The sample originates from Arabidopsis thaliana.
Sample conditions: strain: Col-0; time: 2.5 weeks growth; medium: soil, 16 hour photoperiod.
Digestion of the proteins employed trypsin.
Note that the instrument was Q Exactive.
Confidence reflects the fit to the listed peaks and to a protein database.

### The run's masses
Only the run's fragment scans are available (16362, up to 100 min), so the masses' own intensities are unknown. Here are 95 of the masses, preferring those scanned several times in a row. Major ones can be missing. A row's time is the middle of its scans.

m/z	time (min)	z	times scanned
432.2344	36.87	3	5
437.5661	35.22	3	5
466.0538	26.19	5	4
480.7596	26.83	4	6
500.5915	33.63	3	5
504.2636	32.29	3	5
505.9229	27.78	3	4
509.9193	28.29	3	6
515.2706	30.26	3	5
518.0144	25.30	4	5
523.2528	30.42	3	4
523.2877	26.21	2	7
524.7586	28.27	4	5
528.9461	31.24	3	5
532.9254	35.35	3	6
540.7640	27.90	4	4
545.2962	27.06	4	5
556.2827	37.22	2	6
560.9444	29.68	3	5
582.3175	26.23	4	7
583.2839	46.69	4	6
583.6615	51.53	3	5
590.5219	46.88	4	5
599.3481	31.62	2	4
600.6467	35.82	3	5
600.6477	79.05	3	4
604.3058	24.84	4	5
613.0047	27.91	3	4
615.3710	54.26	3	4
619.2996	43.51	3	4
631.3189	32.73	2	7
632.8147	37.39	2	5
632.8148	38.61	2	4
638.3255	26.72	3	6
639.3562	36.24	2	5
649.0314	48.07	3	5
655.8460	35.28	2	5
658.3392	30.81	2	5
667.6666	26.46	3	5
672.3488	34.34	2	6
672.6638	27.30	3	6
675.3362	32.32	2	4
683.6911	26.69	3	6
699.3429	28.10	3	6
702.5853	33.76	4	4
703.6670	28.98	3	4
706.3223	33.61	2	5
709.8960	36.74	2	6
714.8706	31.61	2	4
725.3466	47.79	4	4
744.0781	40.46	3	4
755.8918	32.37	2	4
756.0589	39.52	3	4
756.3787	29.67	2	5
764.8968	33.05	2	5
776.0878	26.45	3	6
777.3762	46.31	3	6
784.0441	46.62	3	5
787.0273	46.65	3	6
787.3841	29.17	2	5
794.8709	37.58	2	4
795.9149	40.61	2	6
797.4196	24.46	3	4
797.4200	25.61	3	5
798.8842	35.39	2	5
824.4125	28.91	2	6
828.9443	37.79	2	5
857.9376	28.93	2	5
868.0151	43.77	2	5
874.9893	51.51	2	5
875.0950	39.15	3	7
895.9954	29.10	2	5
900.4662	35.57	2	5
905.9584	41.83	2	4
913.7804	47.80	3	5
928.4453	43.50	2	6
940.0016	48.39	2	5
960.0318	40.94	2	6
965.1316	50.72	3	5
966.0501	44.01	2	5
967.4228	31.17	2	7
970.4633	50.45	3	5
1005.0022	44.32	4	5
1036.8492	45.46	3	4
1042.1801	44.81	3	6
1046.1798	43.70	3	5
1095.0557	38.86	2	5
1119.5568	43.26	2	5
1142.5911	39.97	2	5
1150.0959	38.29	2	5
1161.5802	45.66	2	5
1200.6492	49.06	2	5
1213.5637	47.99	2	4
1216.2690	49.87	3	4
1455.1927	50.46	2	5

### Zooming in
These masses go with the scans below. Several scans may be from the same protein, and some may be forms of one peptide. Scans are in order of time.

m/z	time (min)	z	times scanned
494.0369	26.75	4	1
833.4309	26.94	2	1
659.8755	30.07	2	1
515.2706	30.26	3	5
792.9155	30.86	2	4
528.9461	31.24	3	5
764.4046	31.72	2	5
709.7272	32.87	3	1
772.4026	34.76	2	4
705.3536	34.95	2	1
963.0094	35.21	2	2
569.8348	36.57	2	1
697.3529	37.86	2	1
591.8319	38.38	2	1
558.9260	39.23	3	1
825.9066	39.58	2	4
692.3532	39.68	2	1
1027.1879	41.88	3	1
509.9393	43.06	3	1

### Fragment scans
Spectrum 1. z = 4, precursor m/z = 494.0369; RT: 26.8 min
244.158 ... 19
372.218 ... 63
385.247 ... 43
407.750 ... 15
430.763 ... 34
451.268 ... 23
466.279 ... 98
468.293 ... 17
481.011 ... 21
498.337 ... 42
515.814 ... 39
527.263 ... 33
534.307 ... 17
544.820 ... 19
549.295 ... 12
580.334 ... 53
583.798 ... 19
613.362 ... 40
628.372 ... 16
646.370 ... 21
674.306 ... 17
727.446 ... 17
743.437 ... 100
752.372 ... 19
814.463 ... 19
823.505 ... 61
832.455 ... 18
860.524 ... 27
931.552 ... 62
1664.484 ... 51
Peak identities: y6++ (372.218), b8++ (430.763), b9++ (466.279), b10++ (515.814), b11++ (580.334), y5-H2O (628.372), y5 (646.370), y6 (743.437), y7 (814.463), b8 (860.524), b9 (931.552)
Suggested sequence: ATHLRPIAAVEAPEKIEK 90%
From: Large ribosomal subunit protein bL12cz (RPL12A, P36210)

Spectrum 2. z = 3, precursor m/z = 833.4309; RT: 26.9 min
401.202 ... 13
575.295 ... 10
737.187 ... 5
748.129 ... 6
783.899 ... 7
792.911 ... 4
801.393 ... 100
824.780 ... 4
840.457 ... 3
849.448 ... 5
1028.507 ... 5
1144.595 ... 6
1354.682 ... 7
Peak identities: -
Suggested sequence: no confident match

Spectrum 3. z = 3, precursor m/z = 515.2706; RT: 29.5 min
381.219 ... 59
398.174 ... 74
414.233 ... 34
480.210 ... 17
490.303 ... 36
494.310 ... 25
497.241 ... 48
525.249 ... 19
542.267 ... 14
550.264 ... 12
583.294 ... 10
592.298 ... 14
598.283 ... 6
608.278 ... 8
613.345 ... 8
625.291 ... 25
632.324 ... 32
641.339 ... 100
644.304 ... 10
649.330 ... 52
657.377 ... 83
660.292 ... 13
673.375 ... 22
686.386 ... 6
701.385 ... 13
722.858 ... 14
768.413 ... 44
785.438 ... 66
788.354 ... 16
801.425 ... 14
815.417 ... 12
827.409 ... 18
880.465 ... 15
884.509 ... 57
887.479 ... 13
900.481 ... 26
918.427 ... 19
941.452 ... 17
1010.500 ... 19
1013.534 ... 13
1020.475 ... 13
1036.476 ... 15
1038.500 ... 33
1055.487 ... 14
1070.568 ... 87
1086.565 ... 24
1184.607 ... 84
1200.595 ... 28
Peak identities: y3 (381.219), y4 (494.310), y11++ (649.330), y5 (657.377), b6 (660.292), y12++ (722.858), y6-NH3 (768.413), y6 (785.438), y7 (884.509), y8 (1013.534), y9 (1070.568), y10 (1184.607)
Suggested sequence: VFP[+15.9949]NGEVQYLHPK 70% or something else 30%
From: Photosystem I reaction center subunit II-1, chloroplastic (psaD1, Q9S7H1) (or a close relative), if the peptide is right

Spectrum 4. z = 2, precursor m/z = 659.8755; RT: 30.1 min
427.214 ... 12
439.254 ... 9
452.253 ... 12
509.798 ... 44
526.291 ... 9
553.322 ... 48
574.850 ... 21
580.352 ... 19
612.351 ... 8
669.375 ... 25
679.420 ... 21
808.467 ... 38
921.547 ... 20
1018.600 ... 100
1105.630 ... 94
Peak identities: y4 (452.253), y9++ (509.798), y10++ (553.322), y5 (580.352), y6 (679.420), y7 (808.467), y8 (921.547), y9 (1018.600), y10 (1105.630)
Suggested sequence: NVSPIEVKFTGK 99%
From: Photosystem I reaction center subunit II-1, chloroplastic (psaD1, Q9S7H1) (or a close relative)

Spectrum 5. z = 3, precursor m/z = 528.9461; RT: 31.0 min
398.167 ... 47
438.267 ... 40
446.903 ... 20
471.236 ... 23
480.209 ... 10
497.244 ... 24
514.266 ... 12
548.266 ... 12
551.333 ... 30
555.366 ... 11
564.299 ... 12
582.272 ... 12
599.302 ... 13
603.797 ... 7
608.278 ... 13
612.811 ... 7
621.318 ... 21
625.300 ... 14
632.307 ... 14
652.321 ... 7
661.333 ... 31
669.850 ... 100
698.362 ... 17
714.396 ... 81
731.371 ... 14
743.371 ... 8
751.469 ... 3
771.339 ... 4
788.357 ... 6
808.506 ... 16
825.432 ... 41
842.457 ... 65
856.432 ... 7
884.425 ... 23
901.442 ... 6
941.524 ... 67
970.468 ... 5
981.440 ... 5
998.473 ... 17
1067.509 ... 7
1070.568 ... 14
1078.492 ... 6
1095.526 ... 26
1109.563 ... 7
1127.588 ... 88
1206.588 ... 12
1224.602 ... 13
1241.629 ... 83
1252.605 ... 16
Peak identities: int. PNGE (398.167), y11+++ (446.903), int. YLH[+57.0215] (471.236), y4 (551.333), y9++ (564.299), y10-NH3++ (612.811), y10++ (621.318), int. PNGEVQ (625.300), y11-NH3++ (661.333), y11++ (669.850), y5 (714.396), b7 (743.371), y6-NH3 (825.432), y6 (842.457), y7 (941.524), y8 (1070.568), y9 (1127.588), y10-NH3 (1224.602), y10 (1241.629)
Suggested sequence: VFPNGEVQYLH[+57.0215]PK 65% or VFPNGEVQYLHPK[+57.0215] 5% or something else 30%
From: Photosystem I reaction center subunit II-1, chloroplastic (psaD1, Q9S7H1) (or a close relative), if the peptide is right

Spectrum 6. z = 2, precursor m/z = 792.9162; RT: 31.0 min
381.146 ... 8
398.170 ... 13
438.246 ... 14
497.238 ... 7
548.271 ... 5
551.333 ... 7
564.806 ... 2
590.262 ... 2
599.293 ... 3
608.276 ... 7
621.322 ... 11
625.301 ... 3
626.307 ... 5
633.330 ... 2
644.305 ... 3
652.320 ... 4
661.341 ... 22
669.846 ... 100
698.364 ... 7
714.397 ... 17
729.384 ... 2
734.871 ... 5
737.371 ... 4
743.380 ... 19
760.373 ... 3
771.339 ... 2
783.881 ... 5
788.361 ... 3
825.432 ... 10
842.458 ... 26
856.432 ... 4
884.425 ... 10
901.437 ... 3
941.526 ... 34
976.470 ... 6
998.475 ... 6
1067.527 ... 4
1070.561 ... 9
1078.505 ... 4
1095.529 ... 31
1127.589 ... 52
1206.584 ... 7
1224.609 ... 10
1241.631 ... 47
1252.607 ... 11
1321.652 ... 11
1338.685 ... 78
Peak identities: int. PNGE (398.170), y3 (438.246), int. PNGEV (497.238), y4 (551.333), int. QYLH[+57.0215] (599.293), y10++ (621.322), int. PNGEVQ (625.301), b6 (644.305), y11++ (669.846), y5 (714.397), y12-NH3++ (734.871), b7 (743.380), y6-NH3 (825.432), y6 (842.458), y7 (941.526), y8 (1070.561), y9 (1127.589), y10-NH3 (1224.609), y10 (1241.631), y11-NH3 (1321.652), y11 (1338.685)
Suggested sequence: VFPNGEVQYLH[+57.0215]PK 65% or VFPNGEVQYLHPK[+57.0215] 5% or something else 30%
From: Photosystem I reaction center subunit II-1, chloroplastic (psaD1, Q9S7H1) (or a close relative), if the peptide is right

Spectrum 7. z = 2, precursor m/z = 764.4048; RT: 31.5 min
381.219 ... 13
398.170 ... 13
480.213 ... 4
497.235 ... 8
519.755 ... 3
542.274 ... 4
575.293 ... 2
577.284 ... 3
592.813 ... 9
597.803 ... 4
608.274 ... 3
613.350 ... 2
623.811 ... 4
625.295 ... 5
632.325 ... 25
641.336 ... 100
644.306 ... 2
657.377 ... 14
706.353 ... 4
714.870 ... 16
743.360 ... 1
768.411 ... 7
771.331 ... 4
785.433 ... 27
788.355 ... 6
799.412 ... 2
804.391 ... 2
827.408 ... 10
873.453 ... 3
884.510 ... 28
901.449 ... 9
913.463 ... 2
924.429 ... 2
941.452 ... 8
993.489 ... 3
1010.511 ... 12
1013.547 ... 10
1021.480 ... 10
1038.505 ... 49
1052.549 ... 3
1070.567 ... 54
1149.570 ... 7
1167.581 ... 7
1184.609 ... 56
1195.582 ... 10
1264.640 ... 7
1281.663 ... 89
Peak identities: int. PNGE (398.170), int. PNGEV (497.235), int. QYLH (542.274), y10++ (592.813), int. PNGEVQ (625.295), y11-H2O++ (632.325), y11++ (641.336), b6 (644.306), y5 (657.377), y12-NH3++ (706.353), y12++ (714.870), y6-NH3 (768.411), y6 (785.433), y7 (884.510), y8 (1013.547), y9-H2O (1052.549), y9 (1070.567), y10-NH3 (1167.581), y10 (1184.609), y11-NH3 (1264.640), y11 (1281.663)
Suggested sequence: VFPNGEVQYLHPK 99%
From: Photosystem I reaction center subunit II-1, chloroplastic (psaD1, Q9S7H1) (or a close relative)

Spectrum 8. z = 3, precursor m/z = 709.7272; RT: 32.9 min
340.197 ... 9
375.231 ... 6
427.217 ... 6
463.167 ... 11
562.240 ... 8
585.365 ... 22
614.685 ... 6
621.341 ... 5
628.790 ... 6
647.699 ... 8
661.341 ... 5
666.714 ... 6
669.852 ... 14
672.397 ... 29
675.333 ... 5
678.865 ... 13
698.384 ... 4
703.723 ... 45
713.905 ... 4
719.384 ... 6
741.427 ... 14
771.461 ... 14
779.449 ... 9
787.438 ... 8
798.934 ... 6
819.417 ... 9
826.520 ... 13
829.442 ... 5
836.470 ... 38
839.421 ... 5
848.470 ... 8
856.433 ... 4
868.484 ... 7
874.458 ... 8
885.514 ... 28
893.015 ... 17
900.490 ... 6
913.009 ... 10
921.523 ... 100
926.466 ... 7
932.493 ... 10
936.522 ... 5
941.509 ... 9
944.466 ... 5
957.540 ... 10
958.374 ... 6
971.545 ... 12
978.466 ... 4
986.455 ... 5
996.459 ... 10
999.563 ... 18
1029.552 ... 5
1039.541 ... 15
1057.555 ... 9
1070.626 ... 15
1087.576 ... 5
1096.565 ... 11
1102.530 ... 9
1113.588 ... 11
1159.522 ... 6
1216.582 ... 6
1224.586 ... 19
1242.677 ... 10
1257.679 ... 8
Peak identities: y3 (375.231), y5 (585.365), y17+++ (614.685), y19+++ (666.714), b13-H2O++ (669.852), y6 (672.397), b13++ (678.865), precursor-H2O+++ (703.723), b14-H2O++ (719.384), y7 (771.461), y14++ (779.449), y15++ (836.470), b8-H2O (839.421), y8-NH3 (868.484), y8 (885.514), y16++ (893.015), y17-NH3++ (913.009), y17++ (921.523), b9-H2O (926.466), b18-H2O++ (932.493), b18++ (941.509), b9 (944.466), y19++ (999.563), a10 (1029.552), b10-H2O (1039.541), b10 (1057.555), y10 (1070.626), b11-H2O (1096.565), b12 (1242.677)
Suggested sequence: EGVGLNMRSIGKNVSPIEVK 99%
From: Photosystem I reaction center subunit II-1, chloroplastic (psaD1, Q9S7H1) (or a close relative)

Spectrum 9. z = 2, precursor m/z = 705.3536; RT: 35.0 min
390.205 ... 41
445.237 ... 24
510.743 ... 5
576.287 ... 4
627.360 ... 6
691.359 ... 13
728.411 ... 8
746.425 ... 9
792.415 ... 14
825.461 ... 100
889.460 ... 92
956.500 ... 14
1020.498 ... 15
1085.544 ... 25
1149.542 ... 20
Peak identities: b3 (390.205), y9++ (445.237), y7-CH4SO (627.360), y7 (691.359), y8-CH4SO (728.411), y8 (792.415), y9-CH4SO (825.461), y9 (889.460), y10-CH4SO (956.500), y10 (1020.498), y11-CH4SO (1085.544), y11 (1149.542)
Suggested sequence: IFEMPTGGAAIM[+15.9949]R 90%
From: Photosystem I reaction center subunit II-1, chloroplastic (psaD1, Q9S7H1) (or a close relative)

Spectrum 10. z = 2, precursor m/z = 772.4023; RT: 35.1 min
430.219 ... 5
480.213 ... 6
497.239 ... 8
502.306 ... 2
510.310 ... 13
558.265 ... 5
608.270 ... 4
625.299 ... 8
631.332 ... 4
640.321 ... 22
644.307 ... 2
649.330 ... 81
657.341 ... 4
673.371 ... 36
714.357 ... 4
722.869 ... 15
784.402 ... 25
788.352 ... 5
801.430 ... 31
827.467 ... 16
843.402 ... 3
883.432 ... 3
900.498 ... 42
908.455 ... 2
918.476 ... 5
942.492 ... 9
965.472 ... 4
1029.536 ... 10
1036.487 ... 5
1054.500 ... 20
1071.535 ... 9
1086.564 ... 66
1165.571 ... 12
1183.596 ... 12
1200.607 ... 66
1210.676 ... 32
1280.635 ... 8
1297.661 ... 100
Peak identities: int. PNGEV (497.239), y4 (510.310), int. PNGEVQ (625.299), b6 (644.307), y11++ (649.330), y5 (673.371), y12-NH3++ (714.357), y12++ (722.869), y6-NH3 (784.402), y6 (801.430), y7 (900.498), y8 (1029.536), y9 (1086.564), y10 (1200.607), y11-NH3 (1280.635), y11 (1297.661)
Suggested sequence: VFPNGEVQYLH[+15.9949]PK 40% or VFPNGEVQYLHP[+15.9949]K 25% or something else 35%
From: Photosystem I reaction center subunit II-1, chloroplastic (psaD1, Q9S7H1) (or a close relative), if the peptide is right

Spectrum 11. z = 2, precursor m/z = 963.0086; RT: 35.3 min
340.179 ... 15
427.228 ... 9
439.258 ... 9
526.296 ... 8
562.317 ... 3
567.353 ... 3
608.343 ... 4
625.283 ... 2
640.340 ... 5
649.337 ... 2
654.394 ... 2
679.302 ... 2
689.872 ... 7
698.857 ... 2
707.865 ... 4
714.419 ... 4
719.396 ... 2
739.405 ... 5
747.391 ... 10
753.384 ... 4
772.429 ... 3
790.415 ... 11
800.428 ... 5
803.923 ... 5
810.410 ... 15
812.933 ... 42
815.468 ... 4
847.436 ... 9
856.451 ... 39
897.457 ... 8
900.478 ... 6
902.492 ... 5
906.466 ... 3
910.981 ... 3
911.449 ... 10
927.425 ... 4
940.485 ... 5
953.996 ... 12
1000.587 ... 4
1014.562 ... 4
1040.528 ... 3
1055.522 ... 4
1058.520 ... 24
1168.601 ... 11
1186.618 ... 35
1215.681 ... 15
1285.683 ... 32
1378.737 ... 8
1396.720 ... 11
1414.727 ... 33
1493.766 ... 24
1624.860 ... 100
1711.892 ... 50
Relative to scan 4, the neutral mass is about 606.27 Da heavier. Moved by the same mass: that scan's y4 to 1058.520 (y9 here), y5 to 1186.618 (y10 here), y6 to 1285.683 (y11 here), y7 to 1414.727 (y12 here), y9 to 1624.860 (y14 here).
Peak identities: int. PIEV (439.258), int. PIEVK (567.353), y5 (625.283), b6 (640.340), y12-H2O++ (698.857), y12++ (707.865), int. PIEVKF (714.419), b7 (739.405), y6 (753.384), y14-H2O++ (803.923), y7 (810.410), y14++ (812.933), y15-H2O++ (847.436), y15++ (856.451), b16++ (897.457), y8 (911.449), precursor-H2O++ (953.996), b9 (1014.562), y9 (1058.520), y10-H2O (1168.601), y10 (1186.618), y11 (1285.683), y12-H2O (1396.720), y12 (1414.727), y14 (1624.860), y15 (1711.892)
Suggested sequence: NVSPIEVKFTGKQSYDL 99%
From: Photosystem I reaction center subunit II-1, chloroplastic (psaD1, Q9S7H1) (or a close relative)

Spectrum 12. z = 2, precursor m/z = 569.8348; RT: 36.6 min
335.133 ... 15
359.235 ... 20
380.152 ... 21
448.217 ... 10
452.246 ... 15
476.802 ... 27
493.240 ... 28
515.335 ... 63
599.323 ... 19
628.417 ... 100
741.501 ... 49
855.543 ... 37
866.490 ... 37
Peak identities: y8++ (476.802), b5-H2O (493.240), y4 (515.335), y5 (628.417), y6 (741.501), y7 (855.543)
Suggested sequence: EGPNLLK[+27.9949]LAR 90%
From: Photosystem I reaction center subunit II-1, chloroplastic (psaD1, Q9S7H1) (or a close relative)

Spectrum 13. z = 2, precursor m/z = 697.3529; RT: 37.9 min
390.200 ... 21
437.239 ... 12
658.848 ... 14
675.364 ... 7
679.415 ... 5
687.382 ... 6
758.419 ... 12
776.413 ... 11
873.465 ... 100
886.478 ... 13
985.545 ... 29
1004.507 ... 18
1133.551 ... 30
Relative to scan 9, this peptide measures about 16.00 Da lighter. Shifted by that mass, divided by the ion's charge: scan 9's y7 to 675.364, y8 to 776.413, y9 to 873.465, y9++ to 437.239, y10 to 1004.507.
Peak identities: y9++ (437.239), y7 (675.364), y8 (776.413), y9 (873.465), y10 (1004.507), y11 (1133.551)
Suggested sequence: IFEMPTGGAAIMR 90%
From: Photosystem I reaction center subunit II-1, chloroplastic (psaD1, Q9S7H1) (or a close relative)

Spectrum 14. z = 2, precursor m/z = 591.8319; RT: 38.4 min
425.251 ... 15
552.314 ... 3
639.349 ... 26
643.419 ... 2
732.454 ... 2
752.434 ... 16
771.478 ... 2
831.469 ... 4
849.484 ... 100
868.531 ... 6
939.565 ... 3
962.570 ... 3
Peak identities: y7++ (425.251), y4 (552.314), y5 (639.349), y6 (752.434), y7-H2O (831.469), y7 (849.484), y8 (962.570)
Suggested sequence: GYIPLSTYLR 99%
From: Large ribosomal subunit protein eL21z/eL21y (RPL21A, Q43291) (or a close relative)
Likely interfering peptide: LEAPQLAQIAK [z=2] - y6 (643.419), y7 (771.478), y8 (868.531), y9 (939.565)

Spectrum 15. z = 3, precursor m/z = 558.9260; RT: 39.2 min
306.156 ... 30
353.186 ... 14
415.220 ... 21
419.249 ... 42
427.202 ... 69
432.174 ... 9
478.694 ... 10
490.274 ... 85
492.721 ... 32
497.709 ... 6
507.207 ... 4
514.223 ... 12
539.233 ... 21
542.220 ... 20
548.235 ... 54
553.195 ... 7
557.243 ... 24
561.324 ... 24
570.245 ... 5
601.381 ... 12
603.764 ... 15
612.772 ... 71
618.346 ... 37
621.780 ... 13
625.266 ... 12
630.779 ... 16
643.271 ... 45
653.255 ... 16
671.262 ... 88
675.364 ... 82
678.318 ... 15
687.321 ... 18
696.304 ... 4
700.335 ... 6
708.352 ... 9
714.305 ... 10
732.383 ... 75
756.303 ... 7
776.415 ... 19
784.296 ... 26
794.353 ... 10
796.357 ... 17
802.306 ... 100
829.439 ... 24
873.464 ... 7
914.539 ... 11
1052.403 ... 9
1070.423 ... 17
Relative to scan 13, the neutral mass is about 281.06 Da heavier. Shared peaks include that scan's y7, y8 and y9.
Peak identities: y2 (306.156), y3 (419.249), y4 (490.274), a4 (514.223), b4 (542.220), y5 (561.324), y6 (618.346), a5 (643.271), b5-H2O (653.255), b5 (671.262), y7 (675.364), y8 (776.415), b6-H2O (784.296), b6 (802.306), y9 (873.464)
Suggested sequence: EQIFEMPTGGAAIMR with an aluminium ion in place of three protons (+23.958 Da); the site is not settled 90%
From: Photosystem I reaction center subunit II-1, chloroplastic (psaD1, Q9S7H1) (or a close relative)

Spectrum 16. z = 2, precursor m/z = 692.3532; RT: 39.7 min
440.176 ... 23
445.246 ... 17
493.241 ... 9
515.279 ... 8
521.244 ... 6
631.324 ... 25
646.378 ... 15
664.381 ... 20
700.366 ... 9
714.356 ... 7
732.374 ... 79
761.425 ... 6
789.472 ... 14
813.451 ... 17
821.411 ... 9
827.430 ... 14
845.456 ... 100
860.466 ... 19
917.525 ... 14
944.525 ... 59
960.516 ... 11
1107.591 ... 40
Peak identities: y4 (445.246), b4-H2O (521.244), y5 (631.324), y6-H2O (714.356), y6 (732.374), y7 (845.456), y8 (944.525), y9 (1107.591)
Suggested sequence: EFYVITWNSPK 99%
From: Photosystem I reaction center subunit II-1, chloroplastic (psaD1, Q9S7H1) (or a close relative)

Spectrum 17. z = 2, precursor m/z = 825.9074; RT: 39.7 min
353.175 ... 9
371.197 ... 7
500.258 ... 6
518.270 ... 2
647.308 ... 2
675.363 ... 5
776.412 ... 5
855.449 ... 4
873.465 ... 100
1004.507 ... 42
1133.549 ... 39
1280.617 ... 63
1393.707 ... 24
Relative to scan 15, this peptide measures about 23.96 Da lighter. Shared peaks include that scan's y7, y8 and y9. Shifted by that mass: scan 15's b5 to 647.308.
Peak identities: b3 (371.197), b4-H2O (500.258), b5 (647.308), y7 (675.363), y8 (776.412), y9-H2O (855.449), y9 (873.465), y10 (1004.507), y11 (1133.549), y12 (1280.617), y13 (1393.707)
Suggested sequence: EQIFEMPTGGAAIMR 99%
From: Photosystem I reaction center subunit II-1, chloroplastic (psaD1, Q9S7H1) (or a close relative)

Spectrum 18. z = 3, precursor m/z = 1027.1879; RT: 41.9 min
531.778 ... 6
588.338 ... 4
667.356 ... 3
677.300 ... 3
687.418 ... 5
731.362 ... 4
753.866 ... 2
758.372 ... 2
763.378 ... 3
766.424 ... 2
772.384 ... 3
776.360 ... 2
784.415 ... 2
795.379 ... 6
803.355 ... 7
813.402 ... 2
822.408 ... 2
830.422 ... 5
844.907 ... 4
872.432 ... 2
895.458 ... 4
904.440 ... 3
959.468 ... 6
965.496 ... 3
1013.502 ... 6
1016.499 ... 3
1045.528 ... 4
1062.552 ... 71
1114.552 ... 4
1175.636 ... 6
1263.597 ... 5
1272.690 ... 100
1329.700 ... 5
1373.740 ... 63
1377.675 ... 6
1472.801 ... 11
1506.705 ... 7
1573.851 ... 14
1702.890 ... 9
Peak identities: y9++ (531.778), y5 (588.338), b7-CH4SO (667.356), int. PGFM[+15.9949]VE (677.300), y6 (687.418), b7 (731.362), b14++ (753.866), b8-CH4SO (766.424), y7-H2O (784.415), b15-H2O++ (795.379), b8-NH3 (813.402), b8 (830.422), b16-H2O++ (844.907), b17++ (904.440), b9 (959.468), y8 (965.496), b10 (1016.499), y9-NH3 (1045.528), y9 (1062.552), y10 (1175.636), y11 (1272.690), y12 (1373.740), b13 (1377.675), y13 (1472.801), b14 (1506.705), y14 (1573.851), y15 (1702.890)
Suggested sequence: GPKPGFM[+15.9949]VEGM[+15.9949]TLETVTPIPYDVVNDLK 90%
From: Large ribosomal subunit protein eL21z/eL21y (RPL21A, Q43291) (or a close relative)

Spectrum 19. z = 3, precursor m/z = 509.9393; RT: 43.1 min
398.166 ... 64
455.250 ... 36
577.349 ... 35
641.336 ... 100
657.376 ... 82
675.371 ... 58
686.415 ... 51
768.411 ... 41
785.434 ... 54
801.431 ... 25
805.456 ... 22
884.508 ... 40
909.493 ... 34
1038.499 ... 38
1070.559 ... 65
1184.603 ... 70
The same neutral mass as scan 7, in a different charge state, but 12 min later. Recurring here: that scan's y5, y6, y7, y9, y10 and y11++.
Peak identities: int. PNGE (398.166), y11++ (641.336), y5 (657.376), y6-NH3 (768.411), y6 (785.434), y7 (884.508), y9 (1070.559), y10 (1184.603)
Suggested sequence: VFPNGEVQYLHPK 99%
From: Photosystem I reaction center subunit II-1, chloroplastic (psaD1, Q9S7H1) (or a close relative)

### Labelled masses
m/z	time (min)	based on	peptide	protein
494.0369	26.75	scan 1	ATHLRPIAAVEAPEKIEK	RPL12A
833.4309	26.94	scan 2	no label	-
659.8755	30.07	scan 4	NVSPIEVKFTGK	psaD1 (or a close relative)
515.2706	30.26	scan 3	VFP[+15.9949]NGEVQYLHPK (uncertain)	psaD1 (or a close relative), if the peptide is right
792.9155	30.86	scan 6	VFPNGEVQYLH[+57.0215]PK (uncertain)	psaD1 (or a close relative), if the peptide is right
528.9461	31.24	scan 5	VFPNGEVQYLH[+57.0215]PK (uncertain)	psaD1 (or a close relative), if the peptide is right
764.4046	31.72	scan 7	VFPNGEVQYLHPK	psaD1 (or a close relative)
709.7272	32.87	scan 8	EGVGLNMRSIGKNVSPIEVK	psaD1 (or a close relative)
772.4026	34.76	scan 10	VFPNGEVQYLH[+15.9949]PK (only a guess)	psaD1 (or a close relative), if the peptide is right
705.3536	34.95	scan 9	IFEMPTGGAAIM[+15.9949]R	psaD1 (or a close relative)
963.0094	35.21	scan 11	NVSPIEVKFTGKQSYDL	psaD1 (or a close relative)
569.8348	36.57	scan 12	EGPNLLK[+27.9949]LAR	psaD1 (or a close relative)
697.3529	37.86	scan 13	IFEMPTGGAAIMR	psaD1 (or a close relative)
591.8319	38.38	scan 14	GYIPLSTYLR	RPL21A (or a close relative)
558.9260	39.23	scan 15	EQIFEMPTGGAAIMR, carrying an aluminium ion in place of three protons (+23.958 Da) at an undetermined site	psaD1 (or a close relative)
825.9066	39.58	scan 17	EQIFEMPTGGAAIMR	psaD1 (or a close relative)
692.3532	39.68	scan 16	EFYVITWNSPK	psaD1 (or a close relative)
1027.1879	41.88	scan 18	GPKPGFM[+15.9949]VEGM[+15.9949]TLETVTPIPYDVVNDLK	RPL21A (or a close relative)
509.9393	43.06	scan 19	VFPNGEVQYLHPK	psaD1 (or a close relative)

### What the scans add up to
- Scans 4, 7, 8, 9, 11, 12, 13, 15, 16, 17 and 19: 8 peptides of Photosystem I reaction center subunit II-1, chloroplastic (psaD1, Q9S7H1). These scans cover residues 96-131, 155-167 and 180-208 of its 208 residues. Each could also come from a close relative. Scans 3, 5, 6 and 10 may belong here too.
- Scans 14 and 18: 2 peptides of Large ribosomal subunit protein eL21z/eL21y (RPL21A, Q43291). These scans cover residues 23-32 and 134-161 of its 164 residues. Each could also come from a close relative.